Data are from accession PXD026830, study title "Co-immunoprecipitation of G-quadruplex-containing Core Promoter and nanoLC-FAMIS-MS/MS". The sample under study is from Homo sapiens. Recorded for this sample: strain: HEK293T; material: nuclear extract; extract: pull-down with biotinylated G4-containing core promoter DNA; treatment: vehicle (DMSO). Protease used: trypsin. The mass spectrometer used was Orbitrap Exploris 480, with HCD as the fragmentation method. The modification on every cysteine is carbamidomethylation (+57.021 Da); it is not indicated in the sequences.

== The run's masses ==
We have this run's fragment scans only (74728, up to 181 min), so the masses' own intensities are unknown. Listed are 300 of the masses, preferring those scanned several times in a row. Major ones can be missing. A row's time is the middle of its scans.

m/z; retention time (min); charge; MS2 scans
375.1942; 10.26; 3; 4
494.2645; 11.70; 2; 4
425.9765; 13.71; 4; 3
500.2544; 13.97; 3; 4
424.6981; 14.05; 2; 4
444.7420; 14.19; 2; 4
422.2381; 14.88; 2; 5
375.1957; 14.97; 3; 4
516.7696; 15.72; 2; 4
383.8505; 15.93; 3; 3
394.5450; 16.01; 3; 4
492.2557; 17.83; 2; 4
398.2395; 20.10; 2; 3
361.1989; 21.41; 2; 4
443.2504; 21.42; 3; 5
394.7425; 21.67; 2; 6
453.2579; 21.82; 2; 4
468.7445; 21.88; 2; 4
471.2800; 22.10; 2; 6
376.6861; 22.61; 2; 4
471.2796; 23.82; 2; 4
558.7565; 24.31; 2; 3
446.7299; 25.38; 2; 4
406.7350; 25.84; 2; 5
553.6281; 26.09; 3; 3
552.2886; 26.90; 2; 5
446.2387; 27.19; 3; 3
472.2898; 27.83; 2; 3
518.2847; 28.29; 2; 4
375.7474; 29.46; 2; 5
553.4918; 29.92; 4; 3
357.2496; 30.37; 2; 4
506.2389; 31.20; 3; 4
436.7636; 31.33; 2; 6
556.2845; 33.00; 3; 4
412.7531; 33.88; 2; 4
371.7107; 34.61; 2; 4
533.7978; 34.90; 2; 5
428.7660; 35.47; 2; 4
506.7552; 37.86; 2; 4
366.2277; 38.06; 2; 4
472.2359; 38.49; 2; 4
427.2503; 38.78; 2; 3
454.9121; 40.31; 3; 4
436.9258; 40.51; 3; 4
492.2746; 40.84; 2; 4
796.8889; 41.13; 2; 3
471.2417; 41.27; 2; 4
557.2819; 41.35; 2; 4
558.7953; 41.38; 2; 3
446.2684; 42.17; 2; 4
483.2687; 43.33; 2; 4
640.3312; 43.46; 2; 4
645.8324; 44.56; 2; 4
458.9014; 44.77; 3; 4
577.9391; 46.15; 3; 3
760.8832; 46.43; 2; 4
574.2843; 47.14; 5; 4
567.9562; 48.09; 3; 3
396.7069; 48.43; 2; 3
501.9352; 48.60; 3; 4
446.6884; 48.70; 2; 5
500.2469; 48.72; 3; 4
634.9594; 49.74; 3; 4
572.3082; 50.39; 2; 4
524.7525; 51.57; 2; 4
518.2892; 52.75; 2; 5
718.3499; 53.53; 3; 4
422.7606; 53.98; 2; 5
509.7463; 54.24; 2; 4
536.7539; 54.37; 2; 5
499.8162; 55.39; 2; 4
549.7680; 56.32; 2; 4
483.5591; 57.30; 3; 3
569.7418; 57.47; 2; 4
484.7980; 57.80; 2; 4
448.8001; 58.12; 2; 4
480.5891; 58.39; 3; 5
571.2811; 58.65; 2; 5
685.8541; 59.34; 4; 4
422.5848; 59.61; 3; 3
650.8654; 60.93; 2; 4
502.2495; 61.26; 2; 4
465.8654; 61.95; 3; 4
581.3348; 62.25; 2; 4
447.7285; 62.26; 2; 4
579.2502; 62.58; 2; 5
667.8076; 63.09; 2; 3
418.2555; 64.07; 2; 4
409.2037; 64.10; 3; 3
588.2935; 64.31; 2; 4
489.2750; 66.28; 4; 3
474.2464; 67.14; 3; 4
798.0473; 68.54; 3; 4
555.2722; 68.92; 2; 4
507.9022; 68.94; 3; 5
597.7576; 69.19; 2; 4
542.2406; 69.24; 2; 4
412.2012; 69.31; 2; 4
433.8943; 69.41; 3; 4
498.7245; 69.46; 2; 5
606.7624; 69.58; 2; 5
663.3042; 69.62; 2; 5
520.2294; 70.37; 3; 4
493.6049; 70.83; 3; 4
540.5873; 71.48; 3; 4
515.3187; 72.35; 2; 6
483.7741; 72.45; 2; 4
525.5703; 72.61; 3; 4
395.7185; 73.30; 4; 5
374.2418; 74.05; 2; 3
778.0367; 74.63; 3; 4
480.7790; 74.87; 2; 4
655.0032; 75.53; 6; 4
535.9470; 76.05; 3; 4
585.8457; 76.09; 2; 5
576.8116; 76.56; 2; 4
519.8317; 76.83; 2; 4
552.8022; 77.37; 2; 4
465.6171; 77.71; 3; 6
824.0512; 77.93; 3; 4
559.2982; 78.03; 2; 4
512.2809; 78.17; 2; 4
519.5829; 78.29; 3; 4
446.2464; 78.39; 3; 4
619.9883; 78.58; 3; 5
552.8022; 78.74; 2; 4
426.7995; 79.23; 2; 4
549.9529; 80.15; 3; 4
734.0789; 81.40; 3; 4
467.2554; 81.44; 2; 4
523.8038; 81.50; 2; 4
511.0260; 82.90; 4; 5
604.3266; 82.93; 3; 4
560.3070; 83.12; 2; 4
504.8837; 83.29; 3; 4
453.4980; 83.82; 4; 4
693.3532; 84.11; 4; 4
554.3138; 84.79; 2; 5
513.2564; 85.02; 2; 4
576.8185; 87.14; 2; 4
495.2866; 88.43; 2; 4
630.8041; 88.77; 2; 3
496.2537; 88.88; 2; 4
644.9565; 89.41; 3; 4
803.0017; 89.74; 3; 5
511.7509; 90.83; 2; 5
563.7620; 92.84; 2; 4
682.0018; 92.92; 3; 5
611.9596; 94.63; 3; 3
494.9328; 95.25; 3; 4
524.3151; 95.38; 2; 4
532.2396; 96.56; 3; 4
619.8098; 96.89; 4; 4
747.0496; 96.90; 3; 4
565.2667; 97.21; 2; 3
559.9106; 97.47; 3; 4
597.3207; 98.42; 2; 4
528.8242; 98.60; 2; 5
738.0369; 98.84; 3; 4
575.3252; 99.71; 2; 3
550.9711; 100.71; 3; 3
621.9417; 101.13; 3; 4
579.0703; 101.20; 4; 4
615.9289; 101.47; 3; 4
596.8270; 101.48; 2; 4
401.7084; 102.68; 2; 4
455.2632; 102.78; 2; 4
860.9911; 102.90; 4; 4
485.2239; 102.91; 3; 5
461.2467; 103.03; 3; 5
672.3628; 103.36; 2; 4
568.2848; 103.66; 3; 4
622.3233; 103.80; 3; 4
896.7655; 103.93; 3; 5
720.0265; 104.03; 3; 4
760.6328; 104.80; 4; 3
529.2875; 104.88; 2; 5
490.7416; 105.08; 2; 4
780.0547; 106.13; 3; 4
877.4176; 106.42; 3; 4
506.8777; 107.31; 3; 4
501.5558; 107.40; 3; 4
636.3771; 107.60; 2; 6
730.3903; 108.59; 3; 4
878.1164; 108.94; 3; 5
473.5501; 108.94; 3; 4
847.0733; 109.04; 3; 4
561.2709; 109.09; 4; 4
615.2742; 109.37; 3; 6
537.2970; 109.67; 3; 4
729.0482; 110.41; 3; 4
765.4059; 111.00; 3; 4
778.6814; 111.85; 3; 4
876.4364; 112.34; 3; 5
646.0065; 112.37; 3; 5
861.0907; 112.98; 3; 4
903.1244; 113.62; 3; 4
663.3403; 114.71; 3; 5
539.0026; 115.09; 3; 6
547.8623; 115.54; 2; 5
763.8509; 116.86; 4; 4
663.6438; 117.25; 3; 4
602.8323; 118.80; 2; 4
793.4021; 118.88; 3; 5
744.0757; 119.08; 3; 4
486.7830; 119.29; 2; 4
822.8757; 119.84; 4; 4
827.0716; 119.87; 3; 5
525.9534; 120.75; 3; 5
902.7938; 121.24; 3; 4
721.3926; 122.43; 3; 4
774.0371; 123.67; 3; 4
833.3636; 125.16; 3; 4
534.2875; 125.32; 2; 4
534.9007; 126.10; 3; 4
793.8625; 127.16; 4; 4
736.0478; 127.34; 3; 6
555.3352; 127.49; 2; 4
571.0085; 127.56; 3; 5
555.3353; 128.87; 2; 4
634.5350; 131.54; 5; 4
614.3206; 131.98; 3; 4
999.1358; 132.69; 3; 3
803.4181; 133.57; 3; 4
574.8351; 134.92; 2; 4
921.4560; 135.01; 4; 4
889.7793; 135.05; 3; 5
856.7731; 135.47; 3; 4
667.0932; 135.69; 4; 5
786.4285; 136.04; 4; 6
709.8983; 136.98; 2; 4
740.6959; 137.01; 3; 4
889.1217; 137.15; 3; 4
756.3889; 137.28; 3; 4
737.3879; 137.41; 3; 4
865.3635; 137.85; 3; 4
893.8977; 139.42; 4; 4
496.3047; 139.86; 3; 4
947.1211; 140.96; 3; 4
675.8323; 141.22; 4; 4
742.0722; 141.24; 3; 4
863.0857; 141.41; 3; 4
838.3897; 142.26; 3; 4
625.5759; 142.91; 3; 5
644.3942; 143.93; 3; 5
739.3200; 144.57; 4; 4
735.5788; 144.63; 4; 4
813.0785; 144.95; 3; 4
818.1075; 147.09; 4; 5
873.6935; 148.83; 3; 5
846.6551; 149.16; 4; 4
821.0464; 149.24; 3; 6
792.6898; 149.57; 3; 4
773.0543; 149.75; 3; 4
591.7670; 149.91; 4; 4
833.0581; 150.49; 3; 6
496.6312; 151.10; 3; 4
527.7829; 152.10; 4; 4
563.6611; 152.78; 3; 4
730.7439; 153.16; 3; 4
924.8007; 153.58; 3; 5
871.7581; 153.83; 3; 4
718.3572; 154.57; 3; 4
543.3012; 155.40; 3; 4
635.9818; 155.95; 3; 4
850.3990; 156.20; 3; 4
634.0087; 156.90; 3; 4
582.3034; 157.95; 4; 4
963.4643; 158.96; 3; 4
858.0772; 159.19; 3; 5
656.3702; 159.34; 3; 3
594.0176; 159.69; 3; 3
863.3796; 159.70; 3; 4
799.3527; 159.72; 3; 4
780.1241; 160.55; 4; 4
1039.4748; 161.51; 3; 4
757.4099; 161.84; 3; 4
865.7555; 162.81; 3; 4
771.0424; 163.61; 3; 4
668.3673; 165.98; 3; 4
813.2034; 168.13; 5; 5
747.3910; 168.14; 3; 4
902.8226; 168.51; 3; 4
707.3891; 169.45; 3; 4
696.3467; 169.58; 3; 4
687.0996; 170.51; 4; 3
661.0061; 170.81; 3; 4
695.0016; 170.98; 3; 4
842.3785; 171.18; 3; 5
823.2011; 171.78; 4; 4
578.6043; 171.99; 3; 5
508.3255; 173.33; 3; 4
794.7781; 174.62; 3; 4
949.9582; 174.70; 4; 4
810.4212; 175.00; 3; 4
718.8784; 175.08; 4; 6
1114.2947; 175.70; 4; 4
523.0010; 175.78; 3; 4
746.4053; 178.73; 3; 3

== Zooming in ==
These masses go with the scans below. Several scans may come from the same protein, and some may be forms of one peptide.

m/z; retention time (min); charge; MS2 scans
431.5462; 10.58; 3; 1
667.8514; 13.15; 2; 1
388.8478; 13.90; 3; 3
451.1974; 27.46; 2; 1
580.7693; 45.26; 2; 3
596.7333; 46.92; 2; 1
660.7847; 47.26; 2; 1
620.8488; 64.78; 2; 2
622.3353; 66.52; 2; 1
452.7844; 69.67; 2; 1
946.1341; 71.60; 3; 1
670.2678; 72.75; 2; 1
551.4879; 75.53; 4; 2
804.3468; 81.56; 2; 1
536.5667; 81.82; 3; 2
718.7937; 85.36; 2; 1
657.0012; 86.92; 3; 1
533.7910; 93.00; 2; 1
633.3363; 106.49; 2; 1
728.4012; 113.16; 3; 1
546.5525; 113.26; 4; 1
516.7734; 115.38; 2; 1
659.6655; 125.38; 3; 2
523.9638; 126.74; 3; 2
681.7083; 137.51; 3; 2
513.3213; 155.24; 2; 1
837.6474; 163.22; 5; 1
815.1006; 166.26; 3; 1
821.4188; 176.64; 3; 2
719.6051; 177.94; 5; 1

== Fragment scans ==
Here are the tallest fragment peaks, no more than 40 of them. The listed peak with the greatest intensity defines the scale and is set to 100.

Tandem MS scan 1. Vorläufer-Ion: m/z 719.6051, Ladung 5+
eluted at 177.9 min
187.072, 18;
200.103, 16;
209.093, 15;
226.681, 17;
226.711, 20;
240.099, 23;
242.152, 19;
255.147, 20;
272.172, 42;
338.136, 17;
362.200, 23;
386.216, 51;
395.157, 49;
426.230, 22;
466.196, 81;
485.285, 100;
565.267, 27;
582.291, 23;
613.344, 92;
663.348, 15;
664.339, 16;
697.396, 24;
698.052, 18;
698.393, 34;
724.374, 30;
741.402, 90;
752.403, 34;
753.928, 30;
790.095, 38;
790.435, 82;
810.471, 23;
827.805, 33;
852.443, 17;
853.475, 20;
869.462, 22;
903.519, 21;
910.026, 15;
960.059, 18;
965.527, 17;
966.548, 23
Possible identities:
  QPEGAVVAQLFEVIHLALGHYLLILQQQVNPR (confidence 90%)
From: Unhealthy ribosome biogenesis protein 2 homolog (URB2, Q14146)
Labelled peaks:
internal EG: 187.072
internal AQ: 200.103
b2-NH3: 209.093
internal QL: 242.152
y2-NH3: 255.147
y2: 272.172
b3-NH3: 338.136
y3: 386.216
b4-NH3: 395.157
b5-NH3: 466.196
y4: 485.285
b6-NH3: 565.267
b6: 582.291
y5: 613.344
b7-H2O: 663.348
b7-NH3: 664.339
y6-NH3: 724.374
y6: 741.402
b8: 752.403
y7-NH3: 852.443
y7: 869.462
y8-NH3: 965.527

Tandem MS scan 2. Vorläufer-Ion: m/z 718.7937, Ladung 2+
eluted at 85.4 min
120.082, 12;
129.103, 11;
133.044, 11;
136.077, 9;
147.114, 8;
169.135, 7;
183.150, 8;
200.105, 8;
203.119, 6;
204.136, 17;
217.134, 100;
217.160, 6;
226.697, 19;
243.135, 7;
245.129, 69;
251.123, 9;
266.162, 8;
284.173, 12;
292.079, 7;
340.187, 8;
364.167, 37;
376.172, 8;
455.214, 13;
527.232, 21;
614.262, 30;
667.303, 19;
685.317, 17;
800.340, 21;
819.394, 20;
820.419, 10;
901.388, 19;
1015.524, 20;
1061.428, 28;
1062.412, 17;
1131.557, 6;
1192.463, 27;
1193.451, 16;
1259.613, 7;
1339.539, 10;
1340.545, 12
Possible identities:
  PFMCTWSYCGK (confidence 99%)
From: Transcription factor Sp1 (SP1, P08047)
Labelled peaks:
F immonium: 120.082
y1-H2O: 129.103
C(cam) immonium: 133.044
Y immonium: 136.077
y1: 147.114
y2: 204.136
a2: 217.134
b2: 245.129
internal MC: 292.079
y3: 364.167
b3: 376.172
y4: 527.232
y5: 614.262
y6: 800.340
y7: 901.388
y8: 1061.428
y9: 1192.463
y10: 1339.539
y10+i: 1340.545

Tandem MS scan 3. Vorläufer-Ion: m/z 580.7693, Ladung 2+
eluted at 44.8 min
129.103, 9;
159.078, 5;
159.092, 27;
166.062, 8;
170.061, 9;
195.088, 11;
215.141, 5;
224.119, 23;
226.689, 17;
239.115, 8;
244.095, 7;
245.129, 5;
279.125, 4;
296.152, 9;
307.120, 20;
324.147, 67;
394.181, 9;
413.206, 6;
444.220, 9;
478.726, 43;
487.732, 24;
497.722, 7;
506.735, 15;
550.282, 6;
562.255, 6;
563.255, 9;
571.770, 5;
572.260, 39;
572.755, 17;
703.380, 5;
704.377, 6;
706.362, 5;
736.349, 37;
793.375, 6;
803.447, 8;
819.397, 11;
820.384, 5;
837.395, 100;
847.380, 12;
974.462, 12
Possible identities:
  WHTGERPFM (confidence 99%)
From: Transcription factor Sp1 (SP1, P08047)
Labelled peaks:
internal TG: 159.078
W immonium: 159.092
internal HT: 239.115
internal PF: 245.129
a2: 296.152
b2: 324.147
y3: 394.181
internal TGER: 444.220
y8-H2O²⁺: 478.726
y8²⁺: 487.732
y4: 550.282
parent-H2O²⁺: 571.770
parent-NH3²⁺: 572.260
y6: 736.349
y7: 837.395
b7-NH3: 847.380
y8: 974.462

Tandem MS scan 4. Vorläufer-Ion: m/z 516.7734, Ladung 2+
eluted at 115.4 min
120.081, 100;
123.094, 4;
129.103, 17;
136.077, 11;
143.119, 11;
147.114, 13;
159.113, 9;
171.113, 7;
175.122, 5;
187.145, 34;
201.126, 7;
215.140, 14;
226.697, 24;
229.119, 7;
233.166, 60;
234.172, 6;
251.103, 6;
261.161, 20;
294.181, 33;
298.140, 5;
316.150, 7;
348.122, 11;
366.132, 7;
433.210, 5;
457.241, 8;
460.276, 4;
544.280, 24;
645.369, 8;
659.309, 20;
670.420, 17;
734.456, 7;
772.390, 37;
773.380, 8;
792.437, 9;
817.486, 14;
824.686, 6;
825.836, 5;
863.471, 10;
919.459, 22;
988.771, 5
Possible identities:
  LFLDSYFK (confidence 99%)
From: Unhealthy ribosome biogenesis protein 2 homolog (URB2, Q14146)
Labelled peaks:
F immonium: 120.081
y1-H2O: 129.103
Y immonium: 136.077
y1: 147.114
internal LD-CO: 201.126
internal LD: 229.119
a2: 233.166
internal SY: 251.103
b2: 261.161
y2: 294.181
internal LDS-H2O: 298.140
internal LDS: 316.150
internal DSY-H2O: 348.122
internal DSY: 366.132
y3: 457.241
y4: 544.280
y5: 659.309
y6: 772.390
y7: 919.459

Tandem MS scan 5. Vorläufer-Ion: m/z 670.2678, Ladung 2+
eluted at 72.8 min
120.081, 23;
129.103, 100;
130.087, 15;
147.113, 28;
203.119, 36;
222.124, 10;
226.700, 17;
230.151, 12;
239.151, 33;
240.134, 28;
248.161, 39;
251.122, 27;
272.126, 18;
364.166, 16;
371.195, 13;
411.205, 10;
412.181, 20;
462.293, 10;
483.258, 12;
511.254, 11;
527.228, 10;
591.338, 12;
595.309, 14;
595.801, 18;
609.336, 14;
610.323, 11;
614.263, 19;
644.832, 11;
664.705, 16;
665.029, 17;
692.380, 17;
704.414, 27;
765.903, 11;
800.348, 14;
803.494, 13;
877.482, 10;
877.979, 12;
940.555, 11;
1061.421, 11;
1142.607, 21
Relative to scan 2, the neutral mass is about 97.05 Da lighter. The peaks in common include that scan's y1, y3, y4, y5, y6 and y8.
Possible identities:
  FMCTWSYCGK (confidence 99%)
From: Transcription factor Sp1 (SP1, P08047)
Labelled peaks:
F immonium: 120.081
y1-H2O: 129.103
y1-NH3: 130.087
y1: 147.113
a2: 251.122
y3: 364.166
y4: 527.228
y5: 614.263
y6: 800.348
y8: 1061.421

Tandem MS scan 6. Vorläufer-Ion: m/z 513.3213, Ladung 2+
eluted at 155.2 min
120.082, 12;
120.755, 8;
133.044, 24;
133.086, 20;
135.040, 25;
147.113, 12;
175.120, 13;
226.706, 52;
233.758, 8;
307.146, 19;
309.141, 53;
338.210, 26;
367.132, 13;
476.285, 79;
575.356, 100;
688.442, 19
Possible identities:
  (-17.03)-QLLLVSLTR (confidence 99%)
From: Unhealthy ribosome biogenesis protein 2 homolog (URB2, Q14146)
Labelled peaks:
y1: 175.120
b3: 338.210
y4: 476.285
y5: 575.356
y6: 688.442

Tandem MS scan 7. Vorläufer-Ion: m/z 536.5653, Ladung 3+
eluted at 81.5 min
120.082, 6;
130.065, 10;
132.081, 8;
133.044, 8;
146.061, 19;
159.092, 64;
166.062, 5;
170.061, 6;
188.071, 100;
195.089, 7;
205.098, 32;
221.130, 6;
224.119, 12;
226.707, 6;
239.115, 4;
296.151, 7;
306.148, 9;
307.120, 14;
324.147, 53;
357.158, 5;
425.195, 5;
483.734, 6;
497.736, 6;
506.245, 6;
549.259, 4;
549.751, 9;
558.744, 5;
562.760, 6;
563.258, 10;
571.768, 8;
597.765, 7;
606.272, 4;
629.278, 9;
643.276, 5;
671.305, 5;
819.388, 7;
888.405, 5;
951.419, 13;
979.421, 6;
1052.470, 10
Possible identities:
  WHTGERPFMCTW (confidence 99%)
From: Transcription factor Sp1 (SP1, P08047)
Labelled peaks:
F immonium: 120.082
C(cam) immonium: 133.044
W immonium: 159.092
y1: 205.098
internal HT: 239.115
a2: 296.151
y2: 306.148
b2: 324.147
b3: 425.195
b8-NH3²⁺: 497.736
b8²⁺: 506.245
b9-H2O²⁺: 562.760
b9-NH3²⁺: 563.258
b9²⁺: 571.768

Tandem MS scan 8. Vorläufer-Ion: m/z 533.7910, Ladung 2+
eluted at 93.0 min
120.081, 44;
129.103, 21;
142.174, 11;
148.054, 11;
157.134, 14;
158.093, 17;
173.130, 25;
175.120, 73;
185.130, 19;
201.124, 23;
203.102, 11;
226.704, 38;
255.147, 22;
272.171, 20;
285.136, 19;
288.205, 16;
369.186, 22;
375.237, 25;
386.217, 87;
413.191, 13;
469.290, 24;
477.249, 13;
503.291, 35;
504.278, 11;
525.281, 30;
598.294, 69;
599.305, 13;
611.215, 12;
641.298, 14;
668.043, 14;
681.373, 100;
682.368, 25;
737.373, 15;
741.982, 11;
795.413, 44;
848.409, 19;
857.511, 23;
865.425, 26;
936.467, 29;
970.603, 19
Possible identities:
  SVPRGPSNPR (confidence 40%)
From: Cytospin-B (SPECC1, Q5M775), if the peptide is right
Labelled peaks:
y1-NH3: 158.093
y1: 175.120
y2-NH3: 255.147
y2: 272.171
y3-NH3: 369.186
y3: 386.217
parent-NH3²⁺: 525.281
b7: 681.373
b8: 795.413

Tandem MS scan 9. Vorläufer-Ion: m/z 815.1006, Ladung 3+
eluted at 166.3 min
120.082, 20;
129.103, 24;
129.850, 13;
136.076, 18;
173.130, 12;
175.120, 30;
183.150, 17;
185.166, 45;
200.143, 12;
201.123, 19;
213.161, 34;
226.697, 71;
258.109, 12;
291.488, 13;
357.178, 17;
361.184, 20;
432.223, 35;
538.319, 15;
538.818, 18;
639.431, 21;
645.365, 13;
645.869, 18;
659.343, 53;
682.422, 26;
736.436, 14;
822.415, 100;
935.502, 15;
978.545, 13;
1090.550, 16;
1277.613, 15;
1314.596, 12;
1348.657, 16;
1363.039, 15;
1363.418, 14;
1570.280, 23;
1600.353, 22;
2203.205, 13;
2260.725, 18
Possible identities:
  LVVEQLLNSVANNNIYNIAADR (confidence 90%)
From: Unhealthy ribosome biogenesis protein 2 homolog (URB2, Q14146)
Labelled peaks:
Y immonium: 136.076
y1: 175.120
a2: 185.166
b2: 213.161
internal EQ: 258.109
internal VEQ: 357.178
y3: 361.184
y4: 432.223
y6: 659.343
b6: 682.422
y7: 822.415
y8: 935.502
y11: 1277.613
y12: 1348.657

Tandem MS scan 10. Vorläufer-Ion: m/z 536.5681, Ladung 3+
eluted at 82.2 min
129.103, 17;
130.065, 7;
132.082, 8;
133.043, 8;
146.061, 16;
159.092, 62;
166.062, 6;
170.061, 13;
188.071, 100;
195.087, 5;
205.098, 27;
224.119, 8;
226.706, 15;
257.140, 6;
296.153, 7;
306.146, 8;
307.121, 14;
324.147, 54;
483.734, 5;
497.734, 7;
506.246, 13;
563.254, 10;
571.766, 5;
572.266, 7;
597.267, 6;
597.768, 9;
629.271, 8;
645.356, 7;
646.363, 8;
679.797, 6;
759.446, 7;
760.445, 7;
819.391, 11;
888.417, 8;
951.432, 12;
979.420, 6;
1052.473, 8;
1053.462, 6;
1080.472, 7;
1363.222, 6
Same precursor as scan 7. Recurring here: that scan's b2, b8²⁺, b9²⁺, y1 and y2.
Possible identities:
  WHTGERPFMCTW (confidence 90%)
From: Transcription factor Sp1 (SP1, P08047)
Labelled peaks:
C(cam) immonium: 133.043
W immonium: 159.092
y1: 205.098
a2: 296.153
y2: 306.146
b2: 324.147
b8-NH3²⁺: 497.734
b8²⁺: 506.246
b9-NH3²⁺: 563.254
b9²⁺: 571.766
b9²⁺+i: 572.266

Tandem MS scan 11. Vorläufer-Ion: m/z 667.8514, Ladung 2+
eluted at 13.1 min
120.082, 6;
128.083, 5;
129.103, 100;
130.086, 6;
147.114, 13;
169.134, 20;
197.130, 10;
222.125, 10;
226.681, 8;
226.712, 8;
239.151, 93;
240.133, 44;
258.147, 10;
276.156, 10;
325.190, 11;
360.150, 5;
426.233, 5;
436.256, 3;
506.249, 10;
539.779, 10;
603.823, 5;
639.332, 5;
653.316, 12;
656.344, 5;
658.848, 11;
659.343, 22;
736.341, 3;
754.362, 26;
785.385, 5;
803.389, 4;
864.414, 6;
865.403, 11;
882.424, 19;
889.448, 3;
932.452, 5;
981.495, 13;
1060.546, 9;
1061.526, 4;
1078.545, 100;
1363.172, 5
Possible identities:
  QKPVQTFTEEK (confidence 99%)
From: Tropomodulin-3 (TMOD3, Q9NYL9)
Labelled peaks:
F immonium: 120.082
y1-H2O: 129.103
y1-NH3: 130.086
y1: 147.114
internal PV-CO: 169.134
internal PV: 197.130
b2-H2O: 239.151
b2-NH3: 240.133
y2-H2O: 258.147
y2: 276.156
internal PVQ: 325.190
internal PVQT: 426.233
b4-NH3: 436.256
y4: 506.249
y9²⁺: 539.779
y10²⁺: 603.823
y5: 653.316
parent-H2O²⁺: 658.848
parent-NH3²⁺: 659.343
y6: 754.362
y7-H2O: 864.414
y7-NH3: 865.403
y7: 882.424
y8: 981.495
y9-H2O: 1060.546
y9-NH3: 1061.526
y9: 1078.545

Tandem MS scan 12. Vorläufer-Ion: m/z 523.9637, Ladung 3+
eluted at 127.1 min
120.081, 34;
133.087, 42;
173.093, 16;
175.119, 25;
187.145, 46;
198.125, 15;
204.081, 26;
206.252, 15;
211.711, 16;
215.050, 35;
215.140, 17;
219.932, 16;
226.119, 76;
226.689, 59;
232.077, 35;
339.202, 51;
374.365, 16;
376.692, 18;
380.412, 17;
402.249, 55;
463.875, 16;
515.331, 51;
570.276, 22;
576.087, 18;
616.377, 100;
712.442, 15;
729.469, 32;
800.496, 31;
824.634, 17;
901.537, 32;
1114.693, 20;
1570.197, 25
Possible identities:
  ACPQIVTALTLLNR (confidence 99%)
From: Unhealthy ribosome biogenesis protein 2 homolog (URB2, Q14146)
Labelled peaks:
internal TA: 173.093
y1: 175.119
internal LT-CO: 187.145
internal PQ-CO: 198.125
a2: 204.081
internal LT: 215.140
internal PQ: 226.119
b2: 232.077
internal PQI: 339.202
y3: 402.249
y4: 515.331
b5: 570.276
y5: 616.377
y6-NH3: 712.442
y6: 729.469
y7: 800.496
y8: 901.537

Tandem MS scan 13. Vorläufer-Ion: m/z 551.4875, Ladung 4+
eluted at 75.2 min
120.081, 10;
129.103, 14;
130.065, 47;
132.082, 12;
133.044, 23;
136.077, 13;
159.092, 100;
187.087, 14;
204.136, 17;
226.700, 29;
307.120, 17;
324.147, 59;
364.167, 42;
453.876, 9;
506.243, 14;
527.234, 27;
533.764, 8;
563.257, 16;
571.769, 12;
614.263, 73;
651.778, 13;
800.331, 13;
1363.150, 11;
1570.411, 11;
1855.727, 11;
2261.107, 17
Relative to scan 10, the neutral mass is about 595.24 Da heavier. Recurring here: that scan's b2, b8²⁺ and b9²⁺. Moved by the same mass: scan 10's y1 to 800.331 (y6 here).
Possible identities:
  WHTGERPFMCTWSYCGK (confidence 99%)
From: Transcription factor Sp1 (SP1, P08047)
Labelled peaks:
F immonium: 120.081
y1-H2O: 129.103
C(cam) immonium: 133.044
Y immonium: 136.077
W immonium: 159.092
y2: 204.136
b2: 324.147
y3: 364.167
b8²⁺: 506.243
y4: 527.234
b9-NH3²⁺: 563.257
b9²⁺: 571.769
y5: 614.263
b10²⁺: 651.778
y6: 800.331

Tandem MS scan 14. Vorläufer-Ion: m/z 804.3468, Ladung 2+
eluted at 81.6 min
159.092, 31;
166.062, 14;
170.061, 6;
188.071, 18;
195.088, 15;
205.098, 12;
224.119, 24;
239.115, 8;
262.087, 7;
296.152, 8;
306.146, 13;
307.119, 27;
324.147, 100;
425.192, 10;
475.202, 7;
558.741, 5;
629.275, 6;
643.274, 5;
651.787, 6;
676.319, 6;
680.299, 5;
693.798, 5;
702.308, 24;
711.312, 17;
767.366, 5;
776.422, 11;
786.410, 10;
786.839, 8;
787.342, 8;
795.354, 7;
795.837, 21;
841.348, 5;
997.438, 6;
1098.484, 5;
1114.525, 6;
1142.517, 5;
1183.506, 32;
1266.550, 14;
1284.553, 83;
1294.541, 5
Same neutral mass as scan 10, at another charge. Recurring here: that scan's b2, y1 and y2.
Possible identities:
  WHTGERPFMCTW (confidence 99%)
From: Transcription factor Sp1 (SP1, P08047)
Labelled peaks:
W immonium: 159.092
y1: 205.098
internal HT: 239.115
internal CT: 262.087
a2: 296.152
y2: 306.146
b2: 324.147
b3: 425.192
b10-NH3²⁺: 643.274
b10²⁺: 651.787
b11-NH3²⁺: 693.798
b11²⁺: 702.308
y11²⁺: 711.312
b6: 767.366
parent-H2O²⁺: 795.354
parent-NH3²⁺: 795.837
y6: 841.348
y7: 997.438
a9: 1114.525
b9: 1142.517
y9: 1183.506
y10-H2O: 1266.550
y10: 1284.553

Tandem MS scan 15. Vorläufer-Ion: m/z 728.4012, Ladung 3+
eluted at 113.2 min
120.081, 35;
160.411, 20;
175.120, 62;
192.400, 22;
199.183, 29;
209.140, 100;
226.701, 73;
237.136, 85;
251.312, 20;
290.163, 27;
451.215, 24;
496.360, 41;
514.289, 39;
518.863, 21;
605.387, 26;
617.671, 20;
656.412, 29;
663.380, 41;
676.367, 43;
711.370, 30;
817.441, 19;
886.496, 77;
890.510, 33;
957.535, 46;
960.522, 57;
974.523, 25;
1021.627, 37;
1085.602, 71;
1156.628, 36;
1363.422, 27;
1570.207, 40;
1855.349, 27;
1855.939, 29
Possible identities:
  HVAELLINHAQAPIPAWFR (confidence 99%)
From: Unhealthy ribosome biogenesis protein 2 homolog (URB2, Q14146)
Labelled peaks:
F immonium: 120.081
y1: 175.120
a2: 209.140
b2: 237.136
b3-H2O: 290.163
b9²⁺: 514.289
b6: 663.380
y5: 676.367
y14²⁺: 817.441
y7: 886.496
b8: 890.510
y8: 957.535
y9: 1085.602
y10: 1156.628

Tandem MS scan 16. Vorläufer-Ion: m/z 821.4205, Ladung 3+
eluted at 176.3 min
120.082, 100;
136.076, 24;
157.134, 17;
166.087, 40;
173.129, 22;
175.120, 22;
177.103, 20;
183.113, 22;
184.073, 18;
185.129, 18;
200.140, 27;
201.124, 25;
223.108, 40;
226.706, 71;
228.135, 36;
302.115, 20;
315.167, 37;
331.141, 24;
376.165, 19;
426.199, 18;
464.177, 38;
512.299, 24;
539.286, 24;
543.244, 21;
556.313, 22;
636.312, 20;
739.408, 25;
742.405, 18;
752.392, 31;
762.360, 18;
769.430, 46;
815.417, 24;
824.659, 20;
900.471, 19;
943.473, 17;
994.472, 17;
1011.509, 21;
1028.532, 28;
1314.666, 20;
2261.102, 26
Possible identities:
  LANSGINVMQVADLQSINISGNGF (confidence 90%)
From: Transcription factor Sp1 (SP1, P08047)
Labelled peaks:
F immonium: 120.082
a2: 157.134
y1: 166.087
internal SI-CO: 173.129
internal SI-H2O: 183.113
b2: 185.129
internal IN-CO: 200.140
internal SI: 201.124
y2: 223.108
internal IN: 228.135
internal SIN: 315.167
y4-H2O: 376.165
b5-NH3: 426.199
y5-NH3: 464.177
b6-NH3: 539.286
b6: 556.313
b8-NH3: 752.392
b8: 769.430
parent-H2O³⁺: 815.417
b9: 900.471
b10-NH3: 1011.509
b10: 1028.532
y22-NH3: 2261.102

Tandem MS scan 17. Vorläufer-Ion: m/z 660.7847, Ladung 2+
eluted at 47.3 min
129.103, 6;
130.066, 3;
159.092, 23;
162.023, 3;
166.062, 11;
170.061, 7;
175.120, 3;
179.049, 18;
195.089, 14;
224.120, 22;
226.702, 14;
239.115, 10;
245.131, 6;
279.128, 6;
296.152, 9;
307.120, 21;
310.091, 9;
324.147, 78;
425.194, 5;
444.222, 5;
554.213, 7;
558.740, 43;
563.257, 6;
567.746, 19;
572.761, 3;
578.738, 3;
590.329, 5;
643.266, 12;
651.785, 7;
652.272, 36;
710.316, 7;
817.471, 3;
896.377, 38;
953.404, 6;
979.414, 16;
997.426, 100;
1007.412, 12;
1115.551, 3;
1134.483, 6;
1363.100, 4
Compared with scan 3, the neutral mass is about 160.03 Da heavier. The peaks in common include that scan's b2. Moved by the same mass: scan 3's y3 to 554.213 (y4 here), y4 to 710.316 (y5 here), y6 to 896.377 (y7 here), y7 to 997.426 (y8 here), y8 to 1134.483 (y9 here).
Possible identities:
  WHTGERPFMC (confidence 99%)
From: Transcription factor Sp1 (SP1, P08047)
Labelled peaks:
W immonium: 159.092
y1: 179.049
internal HT: 239.115
internal PF: 245.131
a2: 296.152
y2: 310.091
b2: 324.147
b3: 425.194
internal TGER: 444.222
y4: 554.213
y9-H2O²⁺: 558.740
b9-NH3²⁺: 563.257
y9²⁺: 567.746
parent-H2O²⁺: 651.785
parent-NH3²⁺: 652.272
y5: 710.316
y7: 896.377
y8-H2O: 979.414
y8: 997.426
y9: 1134.483

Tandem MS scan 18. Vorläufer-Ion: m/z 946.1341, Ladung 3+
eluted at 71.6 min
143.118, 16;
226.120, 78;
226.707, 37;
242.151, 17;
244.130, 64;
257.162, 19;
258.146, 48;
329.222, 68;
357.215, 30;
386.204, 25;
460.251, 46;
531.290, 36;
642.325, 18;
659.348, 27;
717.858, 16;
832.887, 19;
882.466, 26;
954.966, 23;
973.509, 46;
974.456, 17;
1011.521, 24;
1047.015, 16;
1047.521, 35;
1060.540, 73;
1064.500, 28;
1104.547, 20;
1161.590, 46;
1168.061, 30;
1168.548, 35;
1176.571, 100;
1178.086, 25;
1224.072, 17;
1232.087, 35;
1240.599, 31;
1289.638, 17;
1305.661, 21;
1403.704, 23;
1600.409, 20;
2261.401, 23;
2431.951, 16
Possible identities: no reliable match

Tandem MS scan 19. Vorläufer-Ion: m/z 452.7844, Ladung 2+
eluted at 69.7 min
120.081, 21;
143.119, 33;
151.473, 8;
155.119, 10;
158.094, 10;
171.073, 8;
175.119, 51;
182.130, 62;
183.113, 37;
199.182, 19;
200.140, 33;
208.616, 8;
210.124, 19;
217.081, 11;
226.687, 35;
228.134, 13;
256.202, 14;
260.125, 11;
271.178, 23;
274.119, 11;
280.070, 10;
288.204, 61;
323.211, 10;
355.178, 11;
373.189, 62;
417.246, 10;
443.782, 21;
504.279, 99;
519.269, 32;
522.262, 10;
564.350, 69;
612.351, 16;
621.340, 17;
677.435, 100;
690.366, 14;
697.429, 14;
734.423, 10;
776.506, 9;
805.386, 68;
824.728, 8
Possible identities:
  QVLLYLR (confidence 85%)
Labelled peaks:
y1-NH3: 158.094
y1: 175.119
a2: 200.140
b2-H2O: 210.124
b2: 228.134
y2-NH3: 271.178
y2: 288.204
b3-H2O: 323.211
parent-H2O²⁺: 443.782
y4: 564.350
y5: 677.435
y6: 776.506

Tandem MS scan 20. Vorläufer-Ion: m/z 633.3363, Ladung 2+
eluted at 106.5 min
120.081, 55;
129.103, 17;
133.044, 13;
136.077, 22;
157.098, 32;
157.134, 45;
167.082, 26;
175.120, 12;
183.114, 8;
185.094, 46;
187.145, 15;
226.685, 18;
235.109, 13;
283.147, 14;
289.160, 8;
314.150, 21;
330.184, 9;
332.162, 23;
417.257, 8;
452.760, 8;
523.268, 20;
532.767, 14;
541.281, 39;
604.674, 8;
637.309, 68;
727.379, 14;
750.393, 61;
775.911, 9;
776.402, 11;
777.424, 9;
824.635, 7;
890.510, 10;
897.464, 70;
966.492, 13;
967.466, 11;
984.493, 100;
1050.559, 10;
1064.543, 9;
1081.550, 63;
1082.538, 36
Possible identities:
  AIPSFLNSFNR (confidence 99%)
From: Unhealthy ribosome biogenesis protein 2 homolog (URB2, Q14146)
Labelled peaks:
F immonium: 120.081
internal PS-CO: 157.098
a2: 157.134
internal PS-H2O: 167.082
y1: 175.120
internal PS: 185.094
internal SF: 235.109
y2: 289.160
internal PSF-H2O: 314.150
internal PSF: 332.162
y4: 523.268
y9-NH3²⁺: 532.767
y9²⁺: 541.281
y5: 637.309
y6: 750.393
y7: 897.464
y8-H2O: 966.492
y8-NH3: 967.466
y8: 984.493
y9: 1081.550

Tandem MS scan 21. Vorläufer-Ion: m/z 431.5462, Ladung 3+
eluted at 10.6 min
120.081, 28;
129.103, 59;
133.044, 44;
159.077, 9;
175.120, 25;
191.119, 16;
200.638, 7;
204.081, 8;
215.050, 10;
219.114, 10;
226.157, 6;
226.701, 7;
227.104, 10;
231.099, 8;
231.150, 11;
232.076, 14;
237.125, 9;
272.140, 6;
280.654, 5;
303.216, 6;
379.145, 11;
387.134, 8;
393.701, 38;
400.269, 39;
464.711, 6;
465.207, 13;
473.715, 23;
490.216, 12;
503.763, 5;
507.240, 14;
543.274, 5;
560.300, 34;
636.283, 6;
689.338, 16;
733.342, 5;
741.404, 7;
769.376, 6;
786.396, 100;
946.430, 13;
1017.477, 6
Possible identities:
  KFACPECPKR (confidence 99%)
From: Transcription factor Sp1 (SP1, P08047)
Labelled peaks:
F immonium: 120.081
C(cam) immonium: 133.044
y1: 175.120
internal FA-CO: 191.119
y3²⁺: 200.638
internal AC-CO: 204.081
internal FA: 219.114
internal PK: 226.157
internal PE: 227.104
internal AC: 232.076
y4-NH3²⁺: 272.140
y4²⁺: 280.654
y2: 303.216
internal FAC: 379.145
internal CPE: 387.134
y6²⁺: 393.701
y3: 400.269
y7-H2O²⁺: 464.711
y7-NH3²⁺: 465.207
y7²⁺: 473.715
b4-NH3: 490.216
b4: 507.240
y4-NH3: 543.274
y4: 560.300
y5: 689.338
b6: 733.342
y6-NH3: 769.376
y6: 786.396
y7: 946.430

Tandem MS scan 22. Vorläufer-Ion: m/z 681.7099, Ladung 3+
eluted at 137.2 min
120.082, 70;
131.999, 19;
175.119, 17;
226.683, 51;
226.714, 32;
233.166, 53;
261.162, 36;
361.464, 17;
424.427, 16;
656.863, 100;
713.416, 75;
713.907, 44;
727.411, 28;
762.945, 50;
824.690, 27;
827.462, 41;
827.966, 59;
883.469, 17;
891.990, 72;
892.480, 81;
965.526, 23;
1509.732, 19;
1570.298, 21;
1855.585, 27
Possible identities:
  LFEEVLGVICRPAAEALR (confidence 90%)
From: Unhealthy ribosome biogenesis protein 2 homolog (URB2, Q14146)
Labelled peaks:
F immonium: 120.082
y1: 175.119
a2: 233.166
b2: 261.162
y12²⁺: 656.863
y13²⁺: 713.416
y7: 727.411
y14²⁺: 762.945
y15²⁺: 827.462
y15²⁺+i: 827.966
y16-NH3²⁺: 883.469
y16²⁺: 891.990
y17²⁺: 965.526

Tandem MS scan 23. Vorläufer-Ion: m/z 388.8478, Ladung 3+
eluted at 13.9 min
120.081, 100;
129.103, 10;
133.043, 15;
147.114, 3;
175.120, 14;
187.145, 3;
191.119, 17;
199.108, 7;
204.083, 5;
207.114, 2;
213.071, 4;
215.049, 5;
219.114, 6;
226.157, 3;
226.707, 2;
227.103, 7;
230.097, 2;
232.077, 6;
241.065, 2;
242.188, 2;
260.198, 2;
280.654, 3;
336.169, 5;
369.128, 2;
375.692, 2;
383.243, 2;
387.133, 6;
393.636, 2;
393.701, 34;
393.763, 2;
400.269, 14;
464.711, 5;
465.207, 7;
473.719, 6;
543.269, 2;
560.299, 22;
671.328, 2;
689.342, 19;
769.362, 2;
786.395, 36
Compared with scan 21, the neutral mass is about 128.10 Da lighter. Recurring here: scan 21's y1, y3, y4, y4²⁺, y5, y6, y6²⁺ and y7²⁺.
Possible identities:
  FACPECPKR (confidence 99%)
From: Transcription factor Sp1 (SP1, P08047)
Labelled peaks:
F immonium: 120.081
C(cam) immonium: 133.043
y1: 175.120
a2: 191.119
internal PE-CO: 199.108
internal AC-CO: 204.083
b2: 219.114
internal PK: 226.157
internal PE: 227.103
internal AC: 232.077
y4²⁺: 280.654
y5-H2O²⁺: 336.169
y3-NH3: 383.243
internal CPE: 387.133
y6²⁺: 393.701
y3: 400.269
y7-H2O²⁺: 464.711
y7-NH3²⁺: 465.207
y7²⁺: 473.719
y4-NH3: 543.269
y4: 560.299
y5-H2O: 671.328
y5: 689.342
y6-NH3: 769.362
y6: 786.395

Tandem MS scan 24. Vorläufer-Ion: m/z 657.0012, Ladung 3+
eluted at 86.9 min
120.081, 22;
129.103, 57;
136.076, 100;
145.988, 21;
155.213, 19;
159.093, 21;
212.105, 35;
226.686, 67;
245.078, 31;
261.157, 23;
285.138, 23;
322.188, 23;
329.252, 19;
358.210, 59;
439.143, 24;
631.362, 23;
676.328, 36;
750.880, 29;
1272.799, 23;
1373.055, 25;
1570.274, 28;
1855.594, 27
Possible identities:
  LAHFAWISHQCFLPNK (confidence 90%)
From: Unhealthy ribosome biogenesis protein 2 homolog (URB2, Q14146)
Labelled peaks:
F immonium: 120.081
y1-H2O: 129.103
W immonium: 159.093
y2: 261.157
b3: 322.188
y3: 358.210
b11²⁺: 676.328
y12²⁺: 750.880

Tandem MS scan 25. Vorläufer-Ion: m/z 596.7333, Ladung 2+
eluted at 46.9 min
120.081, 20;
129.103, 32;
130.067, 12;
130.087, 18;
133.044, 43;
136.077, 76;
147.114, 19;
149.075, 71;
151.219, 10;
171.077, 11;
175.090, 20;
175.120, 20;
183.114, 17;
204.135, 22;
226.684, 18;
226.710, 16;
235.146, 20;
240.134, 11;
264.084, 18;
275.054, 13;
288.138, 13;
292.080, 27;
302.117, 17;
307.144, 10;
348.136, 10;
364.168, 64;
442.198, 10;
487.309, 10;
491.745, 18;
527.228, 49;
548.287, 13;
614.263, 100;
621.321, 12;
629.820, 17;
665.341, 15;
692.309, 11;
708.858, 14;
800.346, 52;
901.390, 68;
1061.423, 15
Relative to scan 5, this peptide measures about 147.07 Da lighter. Recurring here: that scan's y1, y3, y4, y5, y6 and y8.
Possible identities:
  MCTWSYCGK (confidence 99%)
From: Transcription factor Sp1 (SP1, P08047)
Labelled peaks:
y1-H2O: 129.103
y1-NH3: 130.087
C(cam) immonium: 133.044
Y immonium: 136.077
y1: 147.114
y2: 204.135
a2: 264.084
internal TW: 288.138
b2: 292.080
y3: 364.168
y7-H2O²⁺: 442.198
y4: 527.228
y5: 614.263
y6: 800.346
y7: 901.390
y8: 1061.423

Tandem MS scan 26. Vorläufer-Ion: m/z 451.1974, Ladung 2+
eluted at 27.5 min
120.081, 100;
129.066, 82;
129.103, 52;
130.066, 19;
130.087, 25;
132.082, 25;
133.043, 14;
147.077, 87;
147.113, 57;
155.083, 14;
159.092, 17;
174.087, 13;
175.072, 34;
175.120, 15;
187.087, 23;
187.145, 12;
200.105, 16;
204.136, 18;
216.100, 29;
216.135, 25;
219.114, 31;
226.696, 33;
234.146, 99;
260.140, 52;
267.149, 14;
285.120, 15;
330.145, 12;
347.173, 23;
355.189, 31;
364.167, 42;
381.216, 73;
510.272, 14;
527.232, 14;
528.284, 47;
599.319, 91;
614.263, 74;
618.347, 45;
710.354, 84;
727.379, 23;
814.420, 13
Compared with scan 25, the neutral mass is about 291.07 Da lighter. Shared peaks include that scan's y1, y2, y3, y4 and y5.
Possible identities:
  TWSYCGK (confidence 99%)
From: Transcription factor Sp1 (SP1, P08047)
Labelled peaks:
y1-H2O: 129.103
y1-NH3: 130.087
C(cam) immonium: 133.043
y1: 147.113
W immonium: 159.092
y2: 204.136
a2: 260.140
a3: 347.173
y3: 364.167
y4: 527.232
y5: 614.263

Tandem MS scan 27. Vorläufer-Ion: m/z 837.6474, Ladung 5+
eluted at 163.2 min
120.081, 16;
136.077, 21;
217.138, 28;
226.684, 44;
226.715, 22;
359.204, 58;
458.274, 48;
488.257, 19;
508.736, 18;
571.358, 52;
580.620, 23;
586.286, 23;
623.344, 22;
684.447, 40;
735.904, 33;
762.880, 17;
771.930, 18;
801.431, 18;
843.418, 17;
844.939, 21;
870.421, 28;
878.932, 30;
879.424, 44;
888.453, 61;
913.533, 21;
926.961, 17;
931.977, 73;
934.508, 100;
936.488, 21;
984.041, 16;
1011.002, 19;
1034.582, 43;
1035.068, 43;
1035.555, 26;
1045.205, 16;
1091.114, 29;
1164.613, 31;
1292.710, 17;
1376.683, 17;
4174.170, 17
Possible identities:
  QGEEAIGN(+0.98)PHHVSLAFSILLTVPLDHLKPLEYGSVFPR isolated at M+2 (confidence 40%)
  Q(+0.98)GEEAIGNPHHVSLAFSILLTVPLDHLKPLEYGSVFPR isolated at M+2 (confidence 15%)
From: Unhealthy ribosome biogenesis protein 2 homolog (URB2, Q14146), if the peptide is right
Labelled peaks (best match):
F immonium: 120.081
Y immonium: 136.077
y16³⁺: 623.344
y13²⁺: 771.930
b17-H2O²⁺: 879.424
y16²⁺: 934.508
y17²⁺: 984.041
y19²⁺: 1091.114
y10: 1164.613
y11: 1292.710

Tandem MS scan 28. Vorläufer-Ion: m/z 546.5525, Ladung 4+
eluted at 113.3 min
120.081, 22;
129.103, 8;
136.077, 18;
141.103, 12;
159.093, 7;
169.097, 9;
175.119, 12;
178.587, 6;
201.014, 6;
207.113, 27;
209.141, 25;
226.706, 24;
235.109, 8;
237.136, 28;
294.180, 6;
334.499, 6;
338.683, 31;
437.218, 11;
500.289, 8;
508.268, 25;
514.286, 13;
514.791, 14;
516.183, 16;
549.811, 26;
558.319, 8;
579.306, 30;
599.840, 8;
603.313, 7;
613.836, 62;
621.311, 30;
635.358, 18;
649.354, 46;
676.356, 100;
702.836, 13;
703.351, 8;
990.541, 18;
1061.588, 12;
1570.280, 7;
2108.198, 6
Same neutral mass as scan 15, at another charge and at about the same time. The peaks in common include scan 15's b2, b9²⁺, y1 and y5.
Possible identities:
  HVAELLINHAQAPIPAWFR (confidence 99%)
From: Unhealthy ribosome biogenesis protein 2 homolog (URB2, Q14146)
Labelled peaks:
F immonium: 120.081
internal AP-CO: 141.103
W immonium: 159.093
internal AP: 169.097
y1: 175.119
a2: 209.141
b2: 237.136
y5²⁺: 338.683
b4: 437.218
y3: 508.268
b9²⁺: 514.286
b9²⁺+i: 514.791
b10²⁺: 549.811
y4: 579.306
b11²⁺: 613.836
b12²⁺: 649.354
y5: 676.356

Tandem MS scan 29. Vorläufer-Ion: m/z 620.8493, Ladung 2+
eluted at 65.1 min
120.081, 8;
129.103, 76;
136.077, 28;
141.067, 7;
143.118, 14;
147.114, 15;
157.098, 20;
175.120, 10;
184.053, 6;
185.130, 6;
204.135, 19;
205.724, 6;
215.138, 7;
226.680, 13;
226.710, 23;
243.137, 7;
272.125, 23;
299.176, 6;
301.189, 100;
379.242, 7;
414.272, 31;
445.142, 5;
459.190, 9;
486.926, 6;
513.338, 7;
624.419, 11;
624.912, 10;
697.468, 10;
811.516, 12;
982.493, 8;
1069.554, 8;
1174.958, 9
Possible identities:
  GVDASNALVLPGK (confidence 99%)
From: Probable ATP-dependent RNA helicase DHX37 (DHX37, Q8IY37)
Labelled peaks:
a2: 129.103
y1: 147.114
b2: 157.098
internal AL: 185.130
y2: 204.135
b3: 272.125
y3: 301.189
y4: 414.272
y5: 513.338
y7: 697.468
y8: 811.516

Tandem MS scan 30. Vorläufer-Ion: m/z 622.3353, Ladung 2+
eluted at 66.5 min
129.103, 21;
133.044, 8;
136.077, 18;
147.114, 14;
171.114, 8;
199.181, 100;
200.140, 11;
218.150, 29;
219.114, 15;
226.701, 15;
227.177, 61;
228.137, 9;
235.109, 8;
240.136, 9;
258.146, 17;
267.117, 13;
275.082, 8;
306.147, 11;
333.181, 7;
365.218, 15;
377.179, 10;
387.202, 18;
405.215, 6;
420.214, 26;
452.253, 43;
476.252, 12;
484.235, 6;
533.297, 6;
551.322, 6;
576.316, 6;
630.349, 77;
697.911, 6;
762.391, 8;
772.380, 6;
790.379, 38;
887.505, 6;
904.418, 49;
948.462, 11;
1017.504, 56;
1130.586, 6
Possible identities:
  LLLNCPLSGEK (confidence 90%)
From: Unhealthy ribosome biogenesis protein 2 homolog (URB2, Q14146)
Labelled peaks:
y1-H2O: 129.103
C(cam) immonium: 133.044
y1: 147.114
a2: 199.181
internal LN-CO: 200.140
b2: 227.177
internal LN: 228.137
y2-H2O: 258.146
internal NC: 275.082
y3: 333.181
y4: 420.214
y5: 533.297
y6: 630.349
y7-H2O: 772.380
y7: 790.379
y8: 904.418
y9: 1017.504
y10: 1130.586

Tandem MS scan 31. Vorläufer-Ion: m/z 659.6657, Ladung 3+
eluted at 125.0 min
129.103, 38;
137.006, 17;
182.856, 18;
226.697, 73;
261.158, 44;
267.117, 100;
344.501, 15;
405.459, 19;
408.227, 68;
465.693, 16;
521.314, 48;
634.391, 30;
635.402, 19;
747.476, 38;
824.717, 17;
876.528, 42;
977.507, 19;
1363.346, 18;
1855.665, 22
Possible identities:
  FILFIIFGTM(+15.99)EEMQNK (confidence 50%)
  FILFIIFGTMEEM(+15.99)QNK (confidence 15%)
From: Very-long-chain (3R)-3-hydroxyacyl-CoA dehydratase 3 (HACD3, Q9P035), if the peptide is right
Labelled peaks (best match):
y1-H2O: 129.103
b2: 261.158
b4: 521.314
b5: 634.391
b6: 747.476
b7-H2O: 876.528

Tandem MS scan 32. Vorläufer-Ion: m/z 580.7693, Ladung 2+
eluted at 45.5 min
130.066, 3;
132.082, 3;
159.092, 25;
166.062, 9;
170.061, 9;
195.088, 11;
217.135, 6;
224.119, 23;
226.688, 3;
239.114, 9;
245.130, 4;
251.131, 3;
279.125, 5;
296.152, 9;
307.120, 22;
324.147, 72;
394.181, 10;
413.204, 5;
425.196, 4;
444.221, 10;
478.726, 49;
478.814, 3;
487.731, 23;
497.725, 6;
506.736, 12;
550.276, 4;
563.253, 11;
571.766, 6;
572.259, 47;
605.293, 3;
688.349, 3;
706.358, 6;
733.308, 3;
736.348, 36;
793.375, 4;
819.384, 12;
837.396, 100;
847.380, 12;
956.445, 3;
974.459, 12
Same precursor as scan 3. The peaks in common include that scan's b2, y3, y6, y7, y8 and y8²⁺.
Possible identities:
  WHTGERPFM (confidence 99%)
From: Transcription factor Sp1 (SP1, P08047)
Labelled peaks:
W immonium: 159.092
internal PF-CO: 217.135
internal HT: 239.114
internal PF: 245.130
a2: 296.152
b2: 324.147
y3: 394.181
b3: 425.196
internal TGER: 444.221
y8-H2O²⁺: 478.726
y8²⁺: 487.731
parent-H2O²⁺: 571.766
parent-NH3²⁺: 572.259
y6: 736.348
y7-H2O: 819.384
y7: 837.396
b7-NH3: 847.380
y8-H2O: 956.445
y8: 974.459

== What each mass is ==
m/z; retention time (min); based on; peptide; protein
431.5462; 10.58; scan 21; KFACPECPKR; SP1
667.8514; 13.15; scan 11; QKPVQTFTEEK; TMOD3
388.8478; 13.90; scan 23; FACPECPKR; SP1
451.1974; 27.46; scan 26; TWSYCGK; SP1
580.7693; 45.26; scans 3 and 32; WHTGERPFM; SP1
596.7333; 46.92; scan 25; MCTWSYCGK; SP1
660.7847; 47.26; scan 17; WHTGERPFMC; SP1
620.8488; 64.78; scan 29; GVDASNALVLPGK; DHX37
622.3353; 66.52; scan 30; LLLNCPLSGEK; URB2
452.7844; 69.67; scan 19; QVLLYLR; -
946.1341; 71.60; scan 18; no label; -
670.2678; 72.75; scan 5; FMCTWSYCGK; SP1
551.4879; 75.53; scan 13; WHTGERPFMCTWSYCGK; SP1
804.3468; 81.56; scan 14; WHTGERPFMCTW; SP1
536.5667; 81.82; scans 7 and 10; WHTGERPFMCTW; SP1
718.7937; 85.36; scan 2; PFMCTWSYCGK; SP1
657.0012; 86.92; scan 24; LAHFAWISHQCFLPNK; URB2
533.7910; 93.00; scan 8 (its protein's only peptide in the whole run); SVPRGPSNPR (only a guess); SPECC1, if the peptide is right (rests on one peptide)
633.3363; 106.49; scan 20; AIPSFLNSFNR; URB2
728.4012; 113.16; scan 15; HVAELLINHAQAPIPAWFR; URB2
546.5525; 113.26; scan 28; HVAELLINHAQAPIPAWFR; URB2
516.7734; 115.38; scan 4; LFLDSYFK; URB2
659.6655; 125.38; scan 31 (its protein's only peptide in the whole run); FILFIIFGTM(+15.99)EEMQNK (uncertain); HACD3, if the peptide is right (rests on one peptide)
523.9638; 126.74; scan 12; ACPQIVTALTLLNR; URB2
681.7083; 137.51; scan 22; LFEEVLGVICRPAAEALR; URB2
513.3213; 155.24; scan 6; (-17.03)-QLLLVSLTR; URB2
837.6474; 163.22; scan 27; QGEEAIGN(+0.98)PHHVSLAFSILLTVPLDHLKPLEYGSVFPR isolated at M+2 (only a guess); URB2, if the peptide is right
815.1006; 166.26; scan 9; LVVEQLLNSVANNNIYNIAADR; URB2
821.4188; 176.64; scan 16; LANSGINVMQVADLQSINISGNGF; SP1
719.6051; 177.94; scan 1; QPEGAVVAQLFEVIHLALGHYLLILQQQVNPR; URB2

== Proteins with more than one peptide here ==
- Scans 1, 4, 6, 9, 12, 15, 20, 22, 24, 28 and 30: 10 peptides of Unhealthy ribosome biogenesis protein 2 homolog (URB2, Q14146). These scans cover residues 25-40, 160-191, 310-317, 358-379, 392-410, 469-486, 1054-1062, 1276-1286, 1293-1306 and 1388-1398 of its 1524 residues. Scan 27 may belong here too.
- Scans 2, 3, 5, 7, 10, 13, 14, 16, 17, 21, 23, 25, 26 and 32: 11 peptides of Transcription factor Sp1 (SP1, P08047). These scans cover residues 649-665, 685-694 and 762-785 of its 785 residues.